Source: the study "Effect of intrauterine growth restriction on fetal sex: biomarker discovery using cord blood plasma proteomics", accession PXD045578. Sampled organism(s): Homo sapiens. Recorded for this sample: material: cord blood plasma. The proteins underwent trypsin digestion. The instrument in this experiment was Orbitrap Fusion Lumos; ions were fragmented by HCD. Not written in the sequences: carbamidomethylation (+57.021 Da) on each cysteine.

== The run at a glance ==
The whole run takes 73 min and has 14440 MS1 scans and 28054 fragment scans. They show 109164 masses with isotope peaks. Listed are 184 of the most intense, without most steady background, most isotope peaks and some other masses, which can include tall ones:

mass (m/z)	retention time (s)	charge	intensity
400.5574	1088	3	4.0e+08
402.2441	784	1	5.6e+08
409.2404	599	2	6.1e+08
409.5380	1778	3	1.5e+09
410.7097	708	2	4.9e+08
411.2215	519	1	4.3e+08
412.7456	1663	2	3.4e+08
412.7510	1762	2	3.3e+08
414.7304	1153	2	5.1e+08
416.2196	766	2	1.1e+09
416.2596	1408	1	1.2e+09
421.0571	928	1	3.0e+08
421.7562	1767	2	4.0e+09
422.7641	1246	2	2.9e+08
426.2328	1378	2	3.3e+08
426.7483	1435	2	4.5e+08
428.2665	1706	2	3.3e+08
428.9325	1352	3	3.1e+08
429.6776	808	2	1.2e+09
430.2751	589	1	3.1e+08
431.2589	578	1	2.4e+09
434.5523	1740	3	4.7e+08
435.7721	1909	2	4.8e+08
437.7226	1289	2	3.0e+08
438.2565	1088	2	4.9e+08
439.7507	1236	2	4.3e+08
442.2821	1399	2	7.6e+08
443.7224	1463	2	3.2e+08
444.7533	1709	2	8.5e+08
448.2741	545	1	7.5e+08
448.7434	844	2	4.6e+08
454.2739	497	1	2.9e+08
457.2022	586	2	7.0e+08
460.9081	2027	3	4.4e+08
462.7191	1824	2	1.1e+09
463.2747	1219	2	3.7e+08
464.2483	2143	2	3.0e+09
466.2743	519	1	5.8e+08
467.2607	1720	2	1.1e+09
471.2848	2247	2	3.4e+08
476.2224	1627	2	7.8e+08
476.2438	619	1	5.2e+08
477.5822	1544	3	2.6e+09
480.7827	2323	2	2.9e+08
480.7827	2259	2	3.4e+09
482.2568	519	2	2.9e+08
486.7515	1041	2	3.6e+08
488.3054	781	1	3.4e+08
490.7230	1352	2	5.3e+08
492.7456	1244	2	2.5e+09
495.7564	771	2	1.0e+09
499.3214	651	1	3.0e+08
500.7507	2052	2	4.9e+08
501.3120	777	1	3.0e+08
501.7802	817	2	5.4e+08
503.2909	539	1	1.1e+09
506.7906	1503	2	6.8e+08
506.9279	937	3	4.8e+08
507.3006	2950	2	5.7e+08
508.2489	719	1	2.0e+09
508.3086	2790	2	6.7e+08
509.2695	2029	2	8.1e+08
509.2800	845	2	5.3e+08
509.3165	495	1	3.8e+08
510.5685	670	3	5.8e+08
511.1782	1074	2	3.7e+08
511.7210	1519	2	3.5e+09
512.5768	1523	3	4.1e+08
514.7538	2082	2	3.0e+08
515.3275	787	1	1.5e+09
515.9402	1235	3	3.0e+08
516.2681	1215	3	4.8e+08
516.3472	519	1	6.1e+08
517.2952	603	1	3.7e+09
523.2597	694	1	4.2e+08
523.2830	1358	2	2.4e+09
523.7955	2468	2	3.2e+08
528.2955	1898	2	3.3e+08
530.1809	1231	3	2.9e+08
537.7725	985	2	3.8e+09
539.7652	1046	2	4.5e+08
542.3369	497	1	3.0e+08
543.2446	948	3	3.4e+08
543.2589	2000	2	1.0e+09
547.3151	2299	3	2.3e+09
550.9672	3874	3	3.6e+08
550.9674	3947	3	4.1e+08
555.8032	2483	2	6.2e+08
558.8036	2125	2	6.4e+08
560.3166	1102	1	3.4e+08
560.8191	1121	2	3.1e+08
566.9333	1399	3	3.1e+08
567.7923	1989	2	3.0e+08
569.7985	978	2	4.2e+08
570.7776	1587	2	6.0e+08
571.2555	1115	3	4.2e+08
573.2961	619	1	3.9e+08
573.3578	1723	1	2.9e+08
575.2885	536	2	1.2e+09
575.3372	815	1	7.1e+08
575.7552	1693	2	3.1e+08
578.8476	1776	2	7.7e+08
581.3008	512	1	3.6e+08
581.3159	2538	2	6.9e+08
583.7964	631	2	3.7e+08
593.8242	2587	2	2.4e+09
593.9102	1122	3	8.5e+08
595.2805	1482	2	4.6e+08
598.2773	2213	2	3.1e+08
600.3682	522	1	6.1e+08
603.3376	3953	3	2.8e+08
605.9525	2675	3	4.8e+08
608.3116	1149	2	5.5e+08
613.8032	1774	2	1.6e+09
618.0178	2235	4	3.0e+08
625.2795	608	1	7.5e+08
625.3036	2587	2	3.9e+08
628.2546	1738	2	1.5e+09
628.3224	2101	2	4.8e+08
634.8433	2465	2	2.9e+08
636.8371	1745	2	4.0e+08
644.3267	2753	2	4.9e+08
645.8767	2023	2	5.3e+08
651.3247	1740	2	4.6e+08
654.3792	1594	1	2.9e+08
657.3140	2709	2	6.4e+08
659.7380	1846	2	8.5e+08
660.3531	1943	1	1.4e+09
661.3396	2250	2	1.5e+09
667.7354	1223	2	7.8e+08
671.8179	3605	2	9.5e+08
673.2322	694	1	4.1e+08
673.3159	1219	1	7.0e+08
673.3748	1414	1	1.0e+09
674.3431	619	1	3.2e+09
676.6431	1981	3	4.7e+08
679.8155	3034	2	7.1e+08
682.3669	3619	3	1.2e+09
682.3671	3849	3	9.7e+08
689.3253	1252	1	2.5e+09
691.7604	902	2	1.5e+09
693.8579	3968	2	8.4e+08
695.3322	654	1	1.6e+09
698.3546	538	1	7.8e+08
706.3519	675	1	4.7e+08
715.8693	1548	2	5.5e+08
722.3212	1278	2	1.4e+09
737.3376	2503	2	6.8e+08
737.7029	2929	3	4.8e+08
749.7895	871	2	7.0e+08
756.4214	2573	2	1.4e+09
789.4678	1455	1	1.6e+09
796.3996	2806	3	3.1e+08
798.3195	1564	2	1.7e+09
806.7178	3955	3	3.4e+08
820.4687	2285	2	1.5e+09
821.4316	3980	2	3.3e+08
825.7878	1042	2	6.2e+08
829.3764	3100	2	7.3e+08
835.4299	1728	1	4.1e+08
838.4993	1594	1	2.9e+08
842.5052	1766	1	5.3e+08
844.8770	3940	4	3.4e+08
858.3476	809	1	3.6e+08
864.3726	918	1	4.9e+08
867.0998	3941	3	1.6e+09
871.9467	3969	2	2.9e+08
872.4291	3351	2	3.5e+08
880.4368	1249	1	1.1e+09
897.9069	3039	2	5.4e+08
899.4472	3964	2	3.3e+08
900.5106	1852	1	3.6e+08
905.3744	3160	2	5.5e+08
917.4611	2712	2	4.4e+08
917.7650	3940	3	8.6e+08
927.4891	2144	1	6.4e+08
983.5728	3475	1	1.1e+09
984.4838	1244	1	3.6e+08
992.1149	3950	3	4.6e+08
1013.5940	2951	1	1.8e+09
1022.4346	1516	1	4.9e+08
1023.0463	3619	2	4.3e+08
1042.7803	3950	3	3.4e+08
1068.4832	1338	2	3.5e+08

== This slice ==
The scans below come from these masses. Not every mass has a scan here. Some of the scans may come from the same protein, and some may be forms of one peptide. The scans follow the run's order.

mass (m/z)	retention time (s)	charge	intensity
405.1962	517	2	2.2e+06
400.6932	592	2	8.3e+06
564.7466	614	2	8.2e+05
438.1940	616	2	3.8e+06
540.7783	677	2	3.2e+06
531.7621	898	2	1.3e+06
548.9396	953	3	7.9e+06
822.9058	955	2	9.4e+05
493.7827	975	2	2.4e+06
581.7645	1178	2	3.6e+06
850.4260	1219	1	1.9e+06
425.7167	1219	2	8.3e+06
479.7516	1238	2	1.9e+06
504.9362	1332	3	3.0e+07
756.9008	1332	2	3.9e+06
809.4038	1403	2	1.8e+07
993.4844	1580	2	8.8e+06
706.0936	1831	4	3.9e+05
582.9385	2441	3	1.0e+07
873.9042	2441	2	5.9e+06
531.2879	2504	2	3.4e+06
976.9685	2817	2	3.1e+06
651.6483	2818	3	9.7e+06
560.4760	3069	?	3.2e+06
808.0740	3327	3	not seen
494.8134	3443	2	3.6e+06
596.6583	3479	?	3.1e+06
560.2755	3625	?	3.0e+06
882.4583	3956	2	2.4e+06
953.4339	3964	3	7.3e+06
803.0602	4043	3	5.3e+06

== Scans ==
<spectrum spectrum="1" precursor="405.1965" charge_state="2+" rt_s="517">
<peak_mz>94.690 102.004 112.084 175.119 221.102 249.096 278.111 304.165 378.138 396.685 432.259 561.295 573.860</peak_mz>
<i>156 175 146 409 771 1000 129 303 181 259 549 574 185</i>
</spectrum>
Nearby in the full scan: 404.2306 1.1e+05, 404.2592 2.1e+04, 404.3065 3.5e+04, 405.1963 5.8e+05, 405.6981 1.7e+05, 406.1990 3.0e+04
Assigned peaks: 249.096 (b2), 221.102 (a2), 561.295 (y5), 175.119 (y1), 396.685 (precursor-NH3^2)
Match: [-17.0265]-QHDITGR [0.80]; anything else [0.20]

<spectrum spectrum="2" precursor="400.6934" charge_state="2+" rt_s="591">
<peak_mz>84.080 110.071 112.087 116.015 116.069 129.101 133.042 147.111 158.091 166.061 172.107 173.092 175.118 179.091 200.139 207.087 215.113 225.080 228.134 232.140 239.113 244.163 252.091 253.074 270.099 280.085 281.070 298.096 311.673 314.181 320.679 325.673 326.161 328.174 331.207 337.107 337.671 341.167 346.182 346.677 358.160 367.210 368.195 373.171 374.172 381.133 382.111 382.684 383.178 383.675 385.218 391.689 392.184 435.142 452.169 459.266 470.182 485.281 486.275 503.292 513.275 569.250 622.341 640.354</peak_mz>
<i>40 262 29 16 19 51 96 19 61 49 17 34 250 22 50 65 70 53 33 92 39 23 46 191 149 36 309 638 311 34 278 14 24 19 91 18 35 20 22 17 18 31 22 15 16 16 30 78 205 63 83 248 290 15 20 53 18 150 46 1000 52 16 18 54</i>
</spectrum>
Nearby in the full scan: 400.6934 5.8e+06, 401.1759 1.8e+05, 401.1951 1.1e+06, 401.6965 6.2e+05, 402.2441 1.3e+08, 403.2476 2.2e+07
Assigned peaks: 503.292 (y5), 298.096 (b2), 311.673 (y6-H2O^2), 392.184 (precursor-NH3^2), 320.679 (y6^2), 110.071 (H immonium), 175.118 (y1), 391.689 (precursor-H2O^2), 485.281 (y5-H2O), 270.099 (a2), 133.042 (a1), 232.140 (y2), 331.207 (y3), 385.218 (y4-NH3), 215.113 (y2-NH3), 158.091 (y1-NH3), 640.354 (y6), 239.113 (internal HT), 280.085 (b2-H2O), 173.092 (internal TA), 314.181 (y3-NH3), 228.134 (internal AVG), 112.087 (R-NH3 immonium), 452.169 (b4-H2O), 470.182 (b4), 622.341 (y6-H2O), 381.133 (b3-H2O), 569.250 (b5)
Match: CHTAVGR [0.95]

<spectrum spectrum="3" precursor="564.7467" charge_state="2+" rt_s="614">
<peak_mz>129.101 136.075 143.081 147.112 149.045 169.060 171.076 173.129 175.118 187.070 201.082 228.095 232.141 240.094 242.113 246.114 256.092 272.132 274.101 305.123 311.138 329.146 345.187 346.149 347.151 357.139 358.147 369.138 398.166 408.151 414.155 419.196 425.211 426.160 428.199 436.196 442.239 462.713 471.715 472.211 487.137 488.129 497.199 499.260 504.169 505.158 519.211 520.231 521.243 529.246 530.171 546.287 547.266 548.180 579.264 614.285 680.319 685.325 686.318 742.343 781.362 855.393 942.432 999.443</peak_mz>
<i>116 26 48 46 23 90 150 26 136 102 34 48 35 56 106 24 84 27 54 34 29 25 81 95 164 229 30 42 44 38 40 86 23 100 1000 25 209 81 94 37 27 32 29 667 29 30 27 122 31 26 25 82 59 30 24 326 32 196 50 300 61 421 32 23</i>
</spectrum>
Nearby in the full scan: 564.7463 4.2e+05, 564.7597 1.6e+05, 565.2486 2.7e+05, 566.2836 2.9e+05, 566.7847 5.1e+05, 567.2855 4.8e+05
Assigned peaks: 428.199 (y9^2), 499.260 (y5), 855.393 (y9), 614.285 (y6), 742.343 (y8), 357.139 (internal P[+15.9949]GAD), 442.239 (y4), 685.325 (y7), 171.076 (internal P[+15.9949]G), 175.118 (y1), 242.113 (internal P[+15.9949]GA), 187.070 (b2), 426.160 (b5-H2O), 471.715 (y10^2), 169.060 (b2-H2O), 419.196 (y9-H2O^2), 256.092 (b3-H2O), 462.713 (y10-H2O^2), 345.187 (y3), 274.101 (b3), 143.081 (internal P[+15.9949]G-CO), 369.138 (b4-H2O), 232.141 (y2), 942.432 (y10), 497.199 (b6-H2O), 329.146 (internal SP[+15.9949]GA), 425.211 (y4-NH3), 999.443 (y11)
Match: EGSP[+15.9949]GADGPP[+15.9949]GR [0.75]; anything else [0.25]

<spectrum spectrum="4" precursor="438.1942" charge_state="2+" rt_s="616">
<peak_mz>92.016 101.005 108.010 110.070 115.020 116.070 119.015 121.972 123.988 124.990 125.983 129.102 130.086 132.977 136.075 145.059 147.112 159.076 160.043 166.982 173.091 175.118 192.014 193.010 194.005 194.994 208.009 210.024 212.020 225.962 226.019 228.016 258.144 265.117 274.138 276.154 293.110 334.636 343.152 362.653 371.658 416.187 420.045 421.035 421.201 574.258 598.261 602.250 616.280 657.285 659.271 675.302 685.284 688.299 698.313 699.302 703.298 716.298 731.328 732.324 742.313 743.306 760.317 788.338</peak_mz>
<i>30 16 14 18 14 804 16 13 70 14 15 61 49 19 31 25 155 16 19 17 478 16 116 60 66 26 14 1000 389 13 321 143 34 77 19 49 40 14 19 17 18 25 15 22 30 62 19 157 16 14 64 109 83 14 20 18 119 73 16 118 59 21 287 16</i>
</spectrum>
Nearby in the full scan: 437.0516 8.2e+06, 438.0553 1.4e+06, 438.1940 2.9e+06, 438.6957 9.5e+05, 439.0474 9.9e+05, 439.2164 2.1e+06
Assigned peaks: 116.070 (y1), 173.091 (y2), 760.317 (b8), 602.250 (b6), 703.298 (b7), 732.324 (a8), 675.302 (a7), 685.284 (b7-H2O), 574.258 (a6), 742.313 (b8-H2O), 145.059 (b2), 416.187 (b4), 274.138 (y3), 371.658 (b8-H2O^2), 731.328 (y7)
Match: SGDRGETGP [0.99]

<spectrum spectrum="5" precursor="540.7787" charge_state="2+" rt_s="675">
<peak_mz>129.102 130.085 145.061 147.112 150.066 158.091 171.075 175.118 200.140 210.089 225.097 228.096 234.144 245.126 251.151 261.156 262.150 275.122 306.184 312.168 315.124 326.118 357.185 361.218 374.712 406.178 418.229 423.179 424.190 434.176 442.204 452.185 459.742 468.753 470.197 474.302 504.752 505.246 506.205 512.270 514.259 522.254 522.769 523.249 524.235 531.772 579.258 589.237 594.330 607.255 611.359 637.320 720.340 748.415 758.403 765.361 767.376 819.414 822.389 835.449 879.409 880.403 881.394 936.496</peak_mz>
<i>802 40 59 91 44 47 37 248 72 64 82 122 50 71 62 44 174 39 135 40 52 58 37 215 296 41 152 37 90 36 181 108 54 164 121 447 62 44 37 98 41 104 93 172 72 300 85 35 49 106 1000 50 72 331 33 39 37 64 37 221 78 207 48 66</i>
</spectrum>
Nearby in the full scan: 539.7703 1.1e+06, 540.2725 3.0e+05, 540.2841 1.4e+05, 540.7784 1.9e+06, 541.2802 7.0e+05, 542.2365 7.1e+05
Assigned peaks: 611.359 (y5), 474.302 (y4), 748.415 (y6), 531.772 (precursor-H2O^2), 374.712 (y6^2), 175.118 (y1), 835.449 (y7), 361.218 (y3), 442.204 (a5), 262.150 (y2), 468.753 (y8^2), 418.229 (y7^2), 306.184 (y5^2), 228.096 (b3-H2O), 470.197 (b5), 452.185 (b5-H2O), 607.255 (b6), 512.270 (y9^2), 579.258 (a6), 225.097 (internal SH), 720.340 (b7), 245.126 (y2-NH3), 936.496 (y8), 819.414 (b8), 251.151 (internal HL), 145.061 (b2), 459.742 (y8-H2O^2), 315.124 (b4-H2O), 594.330 (y5-NH3), 158.091 (y1-NH3), 275.122 (internal HH)
Match: GSTSHHLVSR [0.99]

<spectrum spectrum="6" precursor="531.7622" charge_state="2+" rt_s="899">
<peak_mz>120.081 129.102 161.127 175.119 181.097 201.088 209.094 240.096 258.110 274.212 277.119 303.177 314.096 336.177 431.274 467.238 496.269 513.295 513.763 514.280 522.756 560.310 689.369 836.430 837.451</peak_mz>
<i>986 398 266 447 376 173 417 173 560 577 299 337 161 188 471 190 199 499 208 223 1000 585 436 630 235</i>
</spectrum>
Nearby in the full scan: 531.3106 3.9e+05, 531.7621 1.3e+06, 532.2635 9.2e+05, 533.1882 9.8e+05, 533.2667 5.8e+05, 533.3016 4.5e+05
Assigned peaks: 522.756 (precursor-H2O^2), 120.081 (F immonium), 836.430 (y6), 560.310 (y4), 431.274 (y3), 175.119 (y1), 689.369 (y5), 209.094 (b2-H2O), 303.177 (y2), 277.119 (internal FE), 467.238 (y7^2), 336.177 (y5-H2O^2)
Match: EPFEEKQR [0.99]

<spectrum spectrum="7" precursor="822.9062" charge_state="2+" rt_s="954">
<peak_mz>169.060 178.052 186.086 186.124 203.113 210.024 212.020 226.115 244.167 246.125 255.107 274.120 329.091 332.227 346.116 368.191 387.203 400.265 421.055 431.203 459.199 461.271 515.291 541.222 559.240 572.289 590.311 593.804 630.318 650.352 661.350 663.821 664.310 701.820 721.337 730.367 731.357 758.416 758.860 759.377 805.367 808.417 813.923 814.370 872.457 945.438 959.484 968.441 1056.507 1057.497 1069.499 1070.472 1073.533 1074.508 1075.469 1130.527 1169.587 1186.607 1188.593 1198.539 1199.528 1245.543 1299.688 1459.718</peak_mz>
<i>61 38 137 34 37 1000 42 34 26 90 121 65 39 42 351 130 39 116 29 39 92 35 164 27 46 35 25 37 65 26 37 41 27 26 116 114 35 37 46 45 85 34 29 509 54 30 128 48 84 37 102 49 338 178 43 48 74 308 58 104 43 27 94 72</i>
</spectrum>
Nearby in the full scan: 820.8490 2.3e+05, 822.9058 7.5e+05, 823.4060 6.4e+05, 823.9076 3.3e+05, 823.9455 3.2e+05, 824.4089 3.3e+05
Assigned peaks: 346.116 (b3), 1073.533 (y9), 1186.607 (y10), 515.291 (y4), 186.086 (b2), 959.484 (y8), 400.265 (y3), 730.367 (y12^2), 1299.688 (y11), 459.199 (b4), 246.125 (internal CI-CO), 1056.507 (y9-NH3), 1169.587 (y10-NH3), 1459.718 (y12), 274.120 (internal CI), 630.318 (y5), 169.060 (b2-NH3), 872.457 (y7), 1130.527 (b10), 329.091 (b3-NH3), 387.203 (internal CII), 431.203 (a4), 593.804 (y10^2), 758.416 (y6), 572.289 (b5), 1245.543 (b11), 244.167 (y2), 650.352 (y11^2)
Match: GQCIINSNKDDRPK [0.99]

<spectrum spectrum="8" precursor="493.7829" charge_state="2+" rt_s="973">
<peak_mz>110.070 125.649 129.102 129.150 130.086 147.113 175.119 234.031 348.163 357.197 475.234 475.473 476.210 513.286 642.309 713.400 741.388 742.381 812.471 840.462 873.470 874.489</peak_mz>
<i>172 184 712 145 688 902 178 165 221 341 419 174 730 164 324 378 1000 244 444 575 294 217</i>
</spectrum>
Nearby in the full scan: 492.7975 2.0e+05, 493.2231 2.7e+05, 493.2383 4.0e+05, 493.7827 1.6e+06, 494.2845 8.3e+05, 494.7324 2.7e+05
Assigned peaks: 741.388 (b6), 147.113 (y1), 129.102 (y1-H2O), 130.086 (y1-NH3), 840.462 (b7), 642.309 (b5), 873.470 (y7), 513.286 (b4)
Match: LNEREVVK [0.85]; anything else [0.15]

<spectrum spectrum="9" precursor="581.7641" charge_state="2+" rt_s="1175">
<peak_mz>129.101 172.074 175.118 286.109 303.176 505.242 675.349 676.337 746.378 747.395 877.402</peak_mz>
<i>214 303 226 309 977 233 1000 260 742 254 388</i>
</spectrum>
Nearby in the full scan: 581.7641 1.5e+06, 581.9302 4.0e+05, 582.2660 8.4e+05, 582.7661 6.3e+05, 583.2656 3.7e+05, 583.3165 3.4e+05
Assigned peaks: 675.349 (y6), 303.176 (y2), 746.378 (y7), 286.109 (b3), 172.074 (b2), 505.242 (y4), 175.118 (y1)
Match: NGNMAGISDQR [0.99]

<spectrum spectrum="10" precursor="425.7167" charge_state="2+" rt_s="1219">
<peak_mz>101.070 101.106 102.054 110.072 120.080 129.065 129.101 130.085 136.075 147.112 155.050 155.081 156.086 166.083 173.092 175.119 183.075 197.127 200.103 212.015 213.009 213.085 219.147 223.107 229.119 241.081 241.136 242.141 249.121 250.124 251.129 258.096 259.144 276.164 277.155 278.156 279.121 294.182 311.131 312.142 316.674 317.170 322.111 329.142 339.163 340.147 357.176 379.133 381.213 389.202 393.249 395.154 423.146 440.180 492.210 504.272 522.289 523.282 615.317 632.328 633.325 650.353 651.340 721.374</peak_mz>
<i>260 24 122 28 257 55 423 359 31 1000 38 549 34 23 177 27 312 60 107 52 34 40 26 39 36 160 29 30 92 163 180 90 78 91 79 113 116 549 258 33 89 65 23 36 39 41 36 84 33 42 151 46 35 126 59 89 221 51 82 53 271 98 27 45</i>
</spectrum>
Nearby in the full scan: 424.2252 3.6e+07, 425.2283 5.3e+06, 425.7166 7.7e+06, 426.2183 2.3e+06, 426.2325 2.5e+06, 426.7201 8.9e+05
Assigned peaks: 147.112 (y1), 294.182 (y2), 129.101 (y1-H2O), 130.085 (y1-NH3), 183.075 (b2-H2O), 633.325 (y5-NH3), 101.070 (Q immonium), 311.131 (b3-H2O), 120.080 (F immonium), 522.289 (y4), 173.092 (a2), 393.249 (y3), 440.180 (b4-H2O), 102.054 (a1), 200.103 (internal AQ), 650.353 (y5), 504.272 (y4-H2O), 316.674 (y5-H2O^2), 277.155 (y2-NH3), 317.170 (y5-NH3^2), 632.328 (y5-H2O), 721.374 (y6), 339.163 (internal QEV-H2O), 229.119 (internal EV), 329.142 (b3), 357.176 (internal QEV), 101.106 (K immonium)
Match: EAQEVFK [0.99]

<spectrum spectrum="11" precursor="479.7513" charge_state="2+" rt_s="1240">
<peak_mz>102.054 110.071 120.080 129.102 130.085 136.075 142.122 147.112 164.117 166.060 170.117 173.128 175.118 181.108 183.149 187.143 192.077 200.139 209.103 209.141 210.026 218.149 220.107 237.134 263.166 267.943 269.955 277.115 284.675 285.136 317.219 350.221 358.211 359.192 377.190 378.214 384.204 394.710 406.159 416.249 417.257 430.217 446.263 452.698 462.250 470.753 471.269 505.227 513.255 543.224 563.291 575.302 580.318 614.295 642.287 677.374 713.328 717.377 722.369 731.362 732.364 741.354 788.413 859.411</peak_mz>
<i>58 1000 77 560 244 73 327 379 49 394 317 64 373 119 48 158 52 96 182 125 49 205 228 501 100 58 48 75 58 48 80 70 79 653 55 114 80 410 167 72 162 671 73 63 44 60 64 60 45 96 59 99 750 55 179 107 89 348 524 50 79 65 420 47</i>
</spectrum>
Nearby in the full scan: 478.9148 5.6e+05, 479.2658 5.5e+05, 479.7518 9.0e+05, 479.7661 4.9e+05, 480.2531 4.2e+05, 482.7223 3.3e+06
Assigned peaks: 110.071 (H immonium), 430.217 (y7^2), 129.102 (y1-H2O), 722.369 (y6), 237.134 (b2), 147.112 (y1), 130.085 (y1-NH3), 218.149 (y2), 642.287 (b5), 406.159 (internal FEE), 209.141 (a2), 575.302 (y5), 200.139 (y2-H2O), 317.219 (y3), 384.204 (b3), 120.080 (F immonium), 446.263 (y4), 741.354 (b6), 505.227 (internal FEEV), 102.054 (E immonium), 614.295 (a5)
Match: VHFEEVAK [0.99]

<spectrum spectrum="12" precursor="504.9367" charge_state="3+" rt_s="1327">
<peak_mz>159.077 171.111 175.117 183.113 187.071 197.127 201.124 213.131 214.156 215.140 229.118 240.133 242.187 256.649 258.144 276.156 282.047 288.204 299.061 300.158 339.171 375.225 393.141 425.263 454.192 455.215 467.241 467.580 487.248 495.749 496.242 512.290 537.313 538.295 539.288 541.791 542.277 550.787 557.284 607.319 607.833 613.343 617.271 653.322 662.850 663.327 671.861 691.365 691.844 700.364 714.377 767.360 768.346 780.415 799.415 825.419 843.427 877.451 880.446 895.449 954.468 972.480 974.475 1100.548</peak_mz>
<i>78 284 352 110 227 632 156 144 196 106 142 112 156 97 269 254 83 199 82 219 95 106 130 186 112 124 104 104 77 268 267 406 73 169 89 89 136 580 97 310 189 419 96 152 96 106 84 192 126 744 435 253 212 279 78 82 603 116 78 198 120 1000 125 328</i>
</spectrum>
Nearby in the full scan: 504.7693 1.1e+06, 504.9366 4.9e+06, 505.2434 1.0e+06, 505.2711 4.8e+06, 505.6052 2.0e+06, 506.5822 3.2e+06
Assigned peaks: 972.480 (y8), 700.364 (y12^2), 843.427 (y7), 550.787 (y9^2), 714.377 (y6), 613.343 (y5), 512.290 (y4), 175.117 (y1), 1100.548 (y9), 607.319 (y10^2), 171.111 (b2), 258.144 (internal KE), 187.071 (internal GE), 300.158 (b3), 288.204 (y2), 691.365 (y12-H2O^2), 425.263 (y3), 242.187 (internal IK), 213.131 (y3^2), 542.277 (y9-NH3^2), 691.844 (y12-NH3^2), 954.468 (y8-H2O), 240.133 (internal KE-H2O), 663.327 (y11-NH3^2), 467.241 (y12^3), 256.649 (y4^2), 662.850 (y11-H2O^2), 541.791 (y9-H2O^2), 671.861 (y11^2), 825.419 (y7-H2O), 799.415 (b7), 159.077 (internal GE-CO)
Match: IGEIKEETTSHLR [0.99]

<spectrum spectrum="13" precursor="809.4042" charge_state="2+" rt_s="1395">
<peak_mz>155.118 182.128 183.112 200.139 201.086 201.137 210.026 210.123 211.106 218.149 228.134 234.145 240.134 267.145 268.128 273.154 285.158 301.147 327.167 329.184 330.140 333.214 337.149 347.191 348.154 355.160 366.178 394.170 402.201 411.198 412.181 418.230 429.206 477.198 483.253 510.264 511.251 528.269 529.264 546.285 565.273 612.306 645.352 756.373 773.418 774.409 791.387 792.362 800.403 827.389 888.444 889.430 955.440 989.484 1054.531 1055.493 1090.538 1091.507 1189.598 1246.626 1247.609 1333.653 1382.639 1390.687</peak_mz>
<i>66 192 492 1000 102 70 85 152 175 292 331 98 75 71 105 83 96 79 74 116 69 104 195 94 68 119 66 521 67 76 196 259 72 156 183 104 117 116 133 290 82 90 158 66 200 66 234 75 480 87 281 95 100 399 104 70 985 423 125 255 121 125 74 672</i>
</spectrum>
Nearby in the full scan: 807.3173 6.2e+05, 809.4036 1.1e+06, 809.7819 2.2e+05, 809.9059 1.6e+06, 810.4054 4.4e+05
Assigned peaks: 200.139 (a2), 1090.538 (y10), 1390.687 (y14), 800.403 (precursor-H2O^2), 989.484 (y9), 228.134 (b2), 218.149 (y2), 546.285 (y5), 888.444 (y8), 418.230 (y4), 1246.626 (y12), 773.418 (y7), 412.181 (b5-NH3), 211.106 (b2-NH3), 645.352 (y6), 210.123 (b2-H2O), 529.264 (y5-NH3), 1333.653 (y13), 1189.598 (y11), 355.160 (b4-NH3), 511.251 (b6-NH3), 329.184 (y3-H2O), 528.269 (b6), 268.128 (b3-NH3), 1054.531 (b11-H2O), 510.264 (b6-H2O), 201.086 (internal AE), 955.440 (b10-H2O), 285.158 (b3), 347.191 (y3), 612.306 (b7-NH3), 827.389 (b9-H2O), 411.198 (b5-H2O), 1382.639 (b14-H2O), 429.206 (b5), 267.145 (b3-H2O), 1055.493 (b11-NH3)
Match: QVGSGVTTDQVQAEAK [0.99]

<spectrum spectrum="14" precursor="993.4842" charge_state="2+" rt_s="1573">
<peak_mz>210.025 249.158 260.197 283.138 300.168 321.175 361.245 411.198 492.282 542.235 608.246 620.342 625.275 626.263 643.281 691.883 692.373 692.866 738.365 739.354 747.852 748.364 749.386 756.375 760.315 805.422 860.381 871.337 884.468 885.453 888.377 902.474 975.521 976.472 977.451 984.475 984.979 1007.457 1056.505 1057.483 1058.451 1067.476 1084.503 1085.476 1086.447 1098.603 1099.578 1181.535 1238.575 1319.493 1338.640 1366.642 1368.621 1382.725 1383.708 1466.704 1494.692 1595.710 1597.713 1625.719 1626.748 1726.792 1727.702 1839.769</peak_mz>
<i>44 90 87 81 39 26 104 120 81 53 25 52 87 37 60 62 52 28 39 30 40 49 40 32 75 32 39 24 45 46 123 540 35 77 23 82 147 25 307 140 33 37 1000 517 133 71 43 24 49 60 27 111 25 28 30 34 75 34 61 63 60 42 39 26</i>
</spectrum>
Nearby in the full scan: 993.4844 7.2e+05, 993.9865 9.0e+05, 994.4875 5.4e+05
Assigned peaks: 1084.503 (b10), 902.474 (y8), 1056.505 (a10), 984.979 (precursor-NH3^2), 888.377 (b8), 411.198 (internal PGQQ), 1366.642 (b13), 361.245 (y3), 260.197 (y2), 984.475 (precursor-H2O^2), 492.282 (y4), 283.138 (internal PGQ), 760.315 (b7), 1494.692 (b14), 1098.603 (y10), 1625.719 (b15), 691.883 (y12^2), 542.235 (internal PGQQM), 620.342 (y5), 1238.575 (b12), 885.453 (y8-NH3), 884.468 (y8-H2O), 1726.792 (b16), 747.852 (b14^2), 749.386 (y13^2), 860.381 (a8), 1067.476 (b10-NH3), 1466.704 (a14), 805.422 (y7), 1338.640 (a13), 1181.535 (b11), 871.337 (b8-NH3)
Match: SGQSEDRQPVPGQQMTLK [0.99]

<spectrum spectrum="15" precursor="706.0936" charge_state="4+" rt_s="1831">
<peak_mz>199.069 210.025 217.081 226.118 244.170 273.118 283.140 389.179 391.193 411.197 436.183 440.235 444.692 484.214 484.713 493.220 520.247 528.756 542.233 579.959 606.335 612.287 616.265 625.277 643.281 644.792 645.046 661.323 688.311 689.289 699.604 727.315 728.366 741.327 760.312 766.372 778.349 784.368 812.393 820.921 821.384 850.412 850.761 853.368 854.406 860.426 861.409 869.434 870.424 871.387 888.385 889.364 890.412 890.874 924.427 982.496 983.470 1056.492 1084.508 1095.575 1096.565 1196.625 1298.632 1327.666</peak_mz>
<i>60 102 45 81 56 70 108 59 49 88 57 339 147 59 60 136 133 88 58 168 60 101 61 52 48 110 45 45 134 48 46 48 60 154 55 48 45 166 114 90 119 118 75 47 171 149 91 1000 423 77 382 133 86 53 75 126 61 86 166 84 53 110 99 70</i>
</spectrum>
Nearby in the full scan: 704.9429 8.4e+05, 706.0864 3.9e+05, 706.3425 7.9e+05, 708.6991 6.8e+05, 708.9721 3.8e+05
Compared with scan 14, this peptide measures about 835.39 Da heavier. Shared peaks include that scan's b7, b8 and b10. Shifted by that mass: that scan's y2 to 1095.575 (y10 here), y3 to 1196.625 (y11 here), y4 to 1327.666 (y12 here).
Assigned peaks: 869.434 (y16^2), 888.385 (b8), 440.235 (y4), 854.406 (y8), 579.959 (y16^3), 1084.508 (b10), 741.327 (y7), 860.426 (y16-H2O^2), 444.692 (b8^2), 493.220 (b9^2), 982.496 (y9), 850.412 (y23^3), 812.393 (y15-NH3^2), 1196.625 (y11), 283.140 (internal PGQ), 612.287 (y6), 820.921 (y15^2), 411.197 (internal PGQQ), 1095.575 (y10), 226.118 (internal QP), 1327.666 (y12), 273.118 (b3), 728.366 (y13^2), 199.069 (internal SE-H2O), 484.713 (b9-NH3^2), 484.214 (b9-H2O^2), 542.233 (internal PGQQM), 436.183 (b8-NH3^2), 760.312 (b7), 643.281 (internal PGQQMT), 217.081 (internal SE)
Match: SGQSEDRQPVPGQQMTLKIEGDHGAR [0.99]

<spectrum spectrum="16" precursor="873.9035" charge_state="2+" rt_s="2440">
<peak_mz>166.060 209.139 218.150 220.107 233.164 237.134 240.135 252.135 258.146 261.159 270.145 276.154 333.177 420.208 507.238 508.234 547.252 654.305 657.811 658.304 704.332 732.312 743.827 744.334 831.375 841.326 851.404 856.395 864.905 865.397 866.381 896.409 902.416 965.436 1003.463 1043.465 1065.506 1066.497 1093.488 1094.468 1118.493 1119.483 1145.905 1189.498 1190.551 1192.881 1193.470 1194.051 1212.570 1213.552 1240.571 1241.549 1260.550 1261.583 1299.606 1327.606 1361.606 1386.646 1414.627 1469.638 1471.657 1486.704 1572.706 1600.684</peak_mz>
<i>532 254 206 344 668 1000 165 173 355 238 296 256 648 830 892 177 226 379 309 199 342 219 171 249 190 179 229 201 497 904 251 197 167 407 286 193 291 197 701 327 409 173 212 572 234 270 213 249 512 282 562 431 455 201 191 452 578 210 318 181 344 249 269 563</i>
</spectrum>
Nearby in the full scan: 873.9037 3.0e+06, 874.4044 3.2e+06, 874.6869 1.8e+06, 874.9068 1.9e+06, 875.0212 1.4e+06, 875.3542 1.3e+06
Assigned peaks: 865.397 (precursor-NH3^2), 507.238 (y5), 420.208 (y4), 1093.488 (b9), 233.164 (a2), 333.177 (y3), 1600.684 (b14), 1240.571 (b10), 1212.570 (a10), 864.905 (precursor-H2O^2), 1327.606 (b11), 965.436 (b8), 654.305 (y6), 258.146 (y2-H2O), 1471.657 (b13), 704.332 (b6), 1414.627 (b12), 657.811 (y11^2), 1065.506 (a9), 1572.706 (a14), 276.154 (y2), 744.334 (y13^2+i), 261.159 (b2), 851.404 (b7), 547.252 (b9^2), 1386.646 (a12), 896.409 (y8), 1043.465 (y9), 1299.606 (a11), 1469.638 (y13-NH3), 743.827 (y13^2)
Match: FLGDRDFNQFSSGEK [0.99]

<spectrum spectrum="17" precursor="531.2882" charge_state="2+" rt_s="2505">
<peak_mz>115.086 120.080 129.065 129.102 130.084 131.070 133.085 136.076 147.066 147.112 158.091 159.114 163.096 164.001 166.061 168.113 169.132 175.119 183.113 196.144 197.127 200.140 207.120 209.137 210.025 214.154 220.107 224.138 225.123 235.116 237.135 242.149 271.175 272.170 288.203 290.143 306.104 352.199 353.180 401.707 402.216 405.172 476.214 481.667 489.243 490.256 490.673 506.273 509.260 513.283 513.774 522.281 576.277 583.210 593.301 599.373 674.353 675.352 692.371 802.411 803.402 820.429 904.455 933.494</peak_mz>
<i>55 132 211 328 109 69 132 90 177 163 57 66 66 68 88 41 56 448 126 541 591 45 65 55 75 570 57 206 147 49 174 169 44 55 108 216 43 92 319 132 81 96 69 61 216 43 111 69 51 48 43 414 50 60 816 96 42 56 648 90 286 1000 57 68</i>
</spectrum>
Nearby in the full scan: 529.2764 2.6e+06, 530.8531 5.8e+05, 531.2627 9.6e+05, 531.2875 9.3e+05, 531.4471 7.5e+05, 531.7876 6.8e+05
Assigned peaks: 820.429 (y6), 593.301 (y4), 692.371 (y5), 214.154 (a2), 175.119 (y1), 522.281 (precursor-H2O^2), 353.180 (b3-NH3), 803.402 (y6-NH3), 489.243 (y3-NH3), 224.138 (b2-H2O), 242.149 (b2), 225.123 (b2-NH3), 288.203 (y2), 352.199 (b3-H2O), 506.273 (y3), 158.091 (y1-NH3), 576.277 (y4-NH3), 271.175 (y2-NH3)
Match: QIQVSW[+31.9898]LR [0.90]

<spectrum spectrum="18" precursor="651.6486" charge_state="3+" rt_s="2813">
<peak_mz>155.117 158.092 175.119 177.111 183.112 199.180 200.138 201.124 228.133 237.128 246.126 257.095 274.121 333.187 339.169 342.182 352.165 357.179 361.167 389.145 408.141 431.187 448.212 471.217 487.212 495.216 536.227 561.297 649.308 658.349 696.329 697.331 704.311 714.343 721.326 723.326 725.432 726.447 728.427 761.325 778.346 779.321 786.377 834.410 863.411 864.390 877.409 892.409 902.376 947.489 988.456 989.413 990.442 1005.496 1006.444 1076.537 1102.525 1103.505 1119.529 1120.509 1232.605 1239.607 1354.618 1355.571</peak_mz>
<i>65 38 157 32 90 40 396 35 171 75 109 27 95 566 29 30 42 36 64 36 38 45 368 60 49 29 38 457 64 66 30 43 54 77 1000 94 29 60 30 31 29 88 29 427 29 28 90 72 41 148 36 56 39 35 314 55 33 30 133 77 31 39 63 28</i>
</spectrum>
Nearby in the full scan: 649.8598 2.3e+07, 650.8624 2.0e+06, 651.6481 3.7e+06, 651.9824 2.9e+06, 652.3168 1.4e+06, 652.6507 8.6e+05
Assigned peaks: 721.326 (y6), 333.187 (y3), 561.297 (y5), 834.410 (y7), 200.138 (a2), 448.212 (y4), 1006.444 (b8), 228.133 (b2), 175.119 (y1), 947.489 (y8), 1119.529 (b9), 246.126 (internal LC-CO), 274.121 (internal LC), 877.409 (b7), 714.343 (b6), 361.167 (y6^2), 1354.618 (y11), 471.217 (b4), 989.413 (b8-NH3), 1076.537 (y9), 487.212 (internal NEKD), 431.187 (y4-NH3), 352.165 (y6-H2O^2), 1239.607 (y10), 408.141 (internal DYE), 158.092 (y1-NH3), 389.145 (internal CLD), 1232.605 (b10), 696.329 (b6-H2O), 863.411 (y14^2), 495.216 (b8-NH3^2)
Match: NLNEKDYELLCLDGTR [0.99]

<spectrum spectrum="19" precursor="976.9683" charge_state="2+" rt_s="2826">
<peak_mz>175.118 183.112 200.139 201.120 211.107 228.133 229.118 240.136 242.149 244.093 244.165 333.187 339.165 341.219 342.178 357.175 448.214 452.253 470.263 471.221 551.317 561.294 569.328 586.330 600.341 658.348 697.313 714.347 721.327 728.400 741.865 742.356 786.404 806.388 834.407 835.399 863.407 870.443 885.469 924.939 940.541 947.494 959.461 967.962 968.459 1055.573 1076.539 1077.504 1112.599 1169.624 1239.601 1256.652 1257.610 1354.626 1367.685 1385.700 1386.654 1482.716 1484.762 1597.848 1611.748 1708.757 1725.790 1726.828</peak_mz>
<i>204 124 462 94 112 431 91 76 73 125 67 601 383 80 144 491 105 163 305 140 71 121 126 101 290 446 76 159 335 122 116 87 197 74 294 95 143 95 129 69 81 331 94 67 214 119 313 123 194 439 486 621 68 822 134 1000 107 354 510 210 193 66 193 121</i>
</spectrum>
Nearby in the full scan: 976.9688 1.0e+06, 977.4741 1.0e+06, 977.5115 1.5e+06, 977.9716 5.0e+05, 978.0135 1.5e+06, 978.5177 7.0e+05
The same neutral mass as scan 18, at another charge and at about the same time. The peaks in common include scan 18's y5, y6, y7, y8, y9, y10, y11 and y14^2.
Assigned peaks: 1354.626 (y11), 333.187 (y3), 357.175 (internal LNE), 1239.601 (y10), 200.139 (a2), 228.133 (b2), 339.165 (internal LNE-H2O), 1482.716 (y12), 721.327 (y6), 947.494 (y8), 1076.539 (y9), 834.407 (y7), 968.459 (precursor-NH3^2), 175.118 (y1), 1611.748 (y13), 1725.790 (y14), 714.347 (b6), 342.178 (b3), 863.407 (y14^2), 471.221 (b4), 244.093 (internal NE), 561.294 (y5), 741.865 (y12^2), 211.107 (b2-NH3), 448.214 (y4), 229.118 (internal LD), 697.313 (b6-NH3), 806.388 (y13^2), 967.962 (precursor-H2O^2), 1708.757 (y14-NH3)
Match: NLNEKDYELLCLDGTR [0.99]

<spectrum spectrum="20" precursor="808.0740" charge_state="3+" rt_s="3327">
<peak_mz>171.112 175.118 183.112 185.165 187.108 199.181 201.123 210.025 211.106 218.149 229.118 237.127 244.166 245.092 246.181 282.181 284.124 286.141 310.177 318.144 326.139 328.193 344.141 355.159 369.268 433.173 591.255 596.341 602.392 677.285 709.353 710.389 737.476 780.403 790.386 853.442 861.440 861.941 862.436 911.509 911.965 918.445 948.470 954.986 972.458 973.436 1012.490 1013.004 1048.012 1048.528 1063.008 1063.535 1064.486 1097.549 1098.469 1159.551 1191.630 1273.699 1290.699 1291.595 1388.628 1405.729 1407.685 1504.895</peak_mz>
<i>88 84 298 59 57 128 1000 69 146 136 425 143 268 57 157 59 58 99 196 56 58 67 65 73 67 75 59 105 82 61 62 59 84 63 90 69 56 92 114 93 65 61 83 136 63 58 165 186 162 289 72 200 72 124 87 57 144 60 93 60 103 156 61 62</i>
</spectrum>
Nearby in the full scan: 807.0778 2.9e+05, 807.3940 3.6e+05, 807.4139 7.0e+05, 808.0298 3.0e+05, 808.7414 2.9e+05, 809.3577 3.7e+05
Assigned peaks: 201.123 (a2), 229.118 (b2), 1063.535 (y10), 310.177 (b3-H2O), 1012.490 (y18^2), 1048.012 (y19^2), 246.181 (y2), 1405.729 (y13), 211.106 (b2-H2O), 1191.630 (y11), 954.986 (y17^2), 1097.549 (y20^2), 862.436 (y15^2+i), 286.141 (internal VAD), 1290.699 (y12), 861.941 (y15^2), 171.112 (internal VA), 602.392 (y6), 1273.699 (y12-NH3), 187.108 (internal SV), 318.144 (internal VW[+31.9898])
Match: EVVADSVW[+31.9898]VDVKDSCVGSLVVK [0.85]; anything else [0.15]

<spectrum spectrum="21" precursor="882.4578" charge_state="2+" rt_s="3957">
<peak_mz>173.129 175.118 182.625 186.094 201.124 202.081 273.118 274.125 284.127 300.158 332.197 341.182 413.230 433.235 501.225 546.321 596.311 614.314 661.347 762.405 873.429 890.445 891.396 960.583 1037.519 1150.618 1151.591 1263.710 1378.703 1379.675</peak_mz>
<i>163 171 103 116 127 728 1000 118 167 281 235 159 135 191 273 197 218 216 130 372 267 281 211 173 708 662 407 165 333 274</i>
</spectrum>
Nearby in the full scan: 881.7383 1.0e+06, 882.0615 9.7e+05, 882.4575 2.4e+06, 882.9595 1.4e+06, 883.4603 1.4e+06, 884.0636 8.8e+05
Assigned peaks: 273.118 (b3), 202.081 (b2), 1037.519 (y9), 1150.618 (y10), 762.405 (y7), 1378.703 (y12), 890.445 (y8), 501.225 (b5), 873.429 (y8-NH3), 332.197 (y3), 596.311 (b6-H2O), 614.314 (b6), 546.321 (y5), 433.235 (y4), 1263.710 (y11), 661.347 (y6)
Match: SNALDIIFQTDLTGQK [0.99]

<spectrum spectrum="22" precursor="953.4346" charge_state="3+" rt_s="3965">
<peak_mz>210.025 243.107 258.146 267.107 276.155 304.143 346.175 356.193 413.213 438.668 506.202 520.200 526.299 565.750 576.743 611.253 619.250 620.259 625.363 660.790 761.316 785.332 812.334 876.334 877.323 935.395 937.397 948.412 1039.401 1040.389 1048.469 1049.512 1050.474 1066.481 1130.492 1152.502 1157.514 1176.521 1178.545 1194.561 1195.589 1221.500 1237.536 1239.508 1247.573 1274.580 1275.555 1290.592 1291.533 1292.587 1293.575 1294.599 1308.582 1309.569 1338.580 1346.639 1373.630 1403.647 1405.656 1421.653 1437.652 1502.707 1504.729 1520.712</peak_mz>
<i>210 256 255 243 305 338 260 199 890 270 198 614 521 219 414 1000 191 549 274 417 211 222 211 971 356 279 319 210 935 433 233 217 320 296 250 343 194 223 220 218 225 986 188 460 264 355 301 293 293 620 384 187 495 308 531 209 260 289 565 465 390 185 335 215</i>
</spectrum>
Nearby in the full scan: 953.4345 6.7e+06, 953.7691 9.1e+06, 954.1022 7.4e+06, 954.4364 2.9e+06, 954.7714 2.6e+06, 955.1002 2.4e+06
Assigned peaks: 1292.587 (y12), 1421.653 (y13), 1274.580 (y23^2), 276.155 (y2), 1275.555 (y12-NH3), 1403.647 (y13-H2O), 258.146 (y2-H2O), 1176.521 (b22^2), 1294.599 (y24-NH3^2)
Match: HNGWKTEHLASSSEDSTTPSAQTQEK with an M+2 precursor [0.20]; HNGWKTEHLASSSEDSTTPSAQTQ[+0.9840]EK with an M+1 precursor [0.20]; HN[+0.9840]GWKTEHLASSSEDSTTPSAQTQEK with an M+1 precursor [0.05]; anything else [0.55]
A deamidated peptide is hard to tell from a heavier isotope of the unmodified one.

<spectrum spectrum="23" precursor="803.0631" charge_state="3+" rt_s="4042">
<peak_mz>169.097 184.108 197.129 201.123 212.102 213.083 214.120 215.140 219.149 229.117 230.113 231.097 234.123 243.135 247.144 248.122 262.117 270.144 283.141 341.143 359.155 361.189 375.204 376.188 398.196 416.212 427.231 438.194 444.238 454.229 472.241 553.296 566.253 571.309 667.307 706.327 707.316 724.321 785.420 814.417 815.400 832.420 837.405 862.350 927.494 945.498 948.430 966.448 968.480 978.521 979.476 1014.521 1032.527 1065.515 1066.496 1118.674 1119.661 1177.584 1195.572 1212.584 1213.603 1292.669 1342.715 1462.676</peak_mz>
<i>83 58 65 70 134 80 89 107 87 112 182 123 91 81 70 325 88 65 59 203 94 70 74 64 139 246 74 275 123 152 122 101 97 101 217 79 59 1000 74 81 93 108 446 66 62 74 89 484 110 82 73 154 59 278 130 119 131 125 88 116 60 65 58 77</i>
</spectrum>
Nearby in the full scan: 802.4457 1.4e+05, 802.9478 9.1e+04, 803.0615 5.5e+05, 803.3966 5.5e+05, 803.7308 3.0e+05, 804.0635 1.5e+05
Assigned peaks: none
Match: unassigned

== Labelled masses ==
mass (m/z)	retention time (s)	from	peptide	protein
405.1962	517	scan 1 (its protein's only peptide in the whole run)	[-17.0265]-QHDITGR (uncertain)	SAMD12, if the peptide is right (rests on one peptide)
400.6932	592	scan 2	CHTAVGR	TF
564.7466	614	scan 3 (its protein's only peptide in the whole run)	EGSP[+15.9949]GADGPP[+15.9949]GR (uncertain)	COL2A1, if the peptide is right (rests on one peptide)
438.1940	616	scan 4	SGDRGETGP	COL1A1
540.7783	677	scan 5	GSTSHHLVSR	APOB
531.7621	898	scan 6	EPFEEKQR	C1S
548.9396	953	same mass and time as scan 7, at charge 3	GQCIINSNKDDRPK	AFM
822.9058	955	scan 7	GQCIINSNKDDRPK	AFM
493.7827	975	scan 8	LNEREVVK	SERPIND1
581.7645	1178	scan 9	NGNMAGISDQR	SERPIND1
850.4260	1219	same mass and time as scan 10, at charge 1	EAQEVFK	APOB
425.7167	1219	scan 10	EAQEVFK	APOB
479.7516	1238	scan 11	VHFEEVAK	AFM
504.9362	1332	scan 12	IGEIKEETTSHLR	a variant or close relative of KNG1
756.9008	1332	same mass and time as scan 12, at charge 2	IGEIKEETTSHLR	a variant or close relative of KNG1
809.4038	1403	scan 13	QVGSGVTTDQVQAEAK	IGHM (or a close relative)
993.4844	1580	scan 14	SGQSEDRQPVPGQQMTLK	C3
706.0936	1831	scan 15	SGQSEDRQPVPGQQMTLKIEGDHGAR	C3
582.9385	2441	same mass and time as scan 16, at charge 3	FLGDRDFNQFSSGEK	AFP
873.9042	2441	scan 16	FLGDRDFNQFSSGEK	AFP
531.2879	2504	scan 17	QIQVSW[+31.9898]LR	IGHM
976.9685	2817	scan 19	NLNEKDYELLCLDGTR	TF
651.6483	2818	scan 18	NLNEKDYELLCLDGTR	TF
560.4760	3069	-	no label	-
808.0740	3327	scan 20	EVVADSVW[+31.9898]VDVKDSCVGSLVVK	C3
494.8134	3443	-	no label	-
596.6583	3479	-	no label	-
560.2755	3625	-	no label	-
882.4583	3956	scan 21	SNALDIIFQTDLTGQK	C1S
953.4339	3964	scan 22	HNGWKTEHLASSSEDSTTPSAQTQEK with an M+2 precursor (only a guess)	KNG1, if the peptide is right
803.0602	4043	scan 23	no label	-

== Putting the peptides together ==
- Scans 2, 18 and 19: 2 peptides of Serotransferrin (TF, P02787). These scans cover residues 469-475 and 572-587 of its 698 residues.
- Scans 5 and 10: 2 peptides of Apolipoprotein B-100 (APOB, P04114). These scans cover residues 1948-1957 and 4279-4285 of its 4563 residues.
- Scans 6 and 21: 2 peptides of Complement C1s subcomponent (C1S, P09871). These scans cover residues 265-280 and 430-437 of its 688 residues.
- Scans 7 and 11: 2 peptides of Afamin (AFM, P43652). These scans cover residues 183-190 and 311-324 of its 599 residues.
- Scans 8 and 9: 2 peptides of Heparin cofactor 2 (SERPIND1, P05546). These scans cover residues 315-322 and 421-431 of its 499 residues.
- Scans 13 and 17: 2 peptides of Immunoglobulin heavy constant mu (IGHM, P01871). These scans cover residues 143-150 and 154-169 of its 474 residues. 1 of the peptides could also come from a close relative.
- Scans 14, 15 and 20: 3 peptides of Complement C3 (C3, P01024). These scans cover residues 545-592 of its 1663 residues.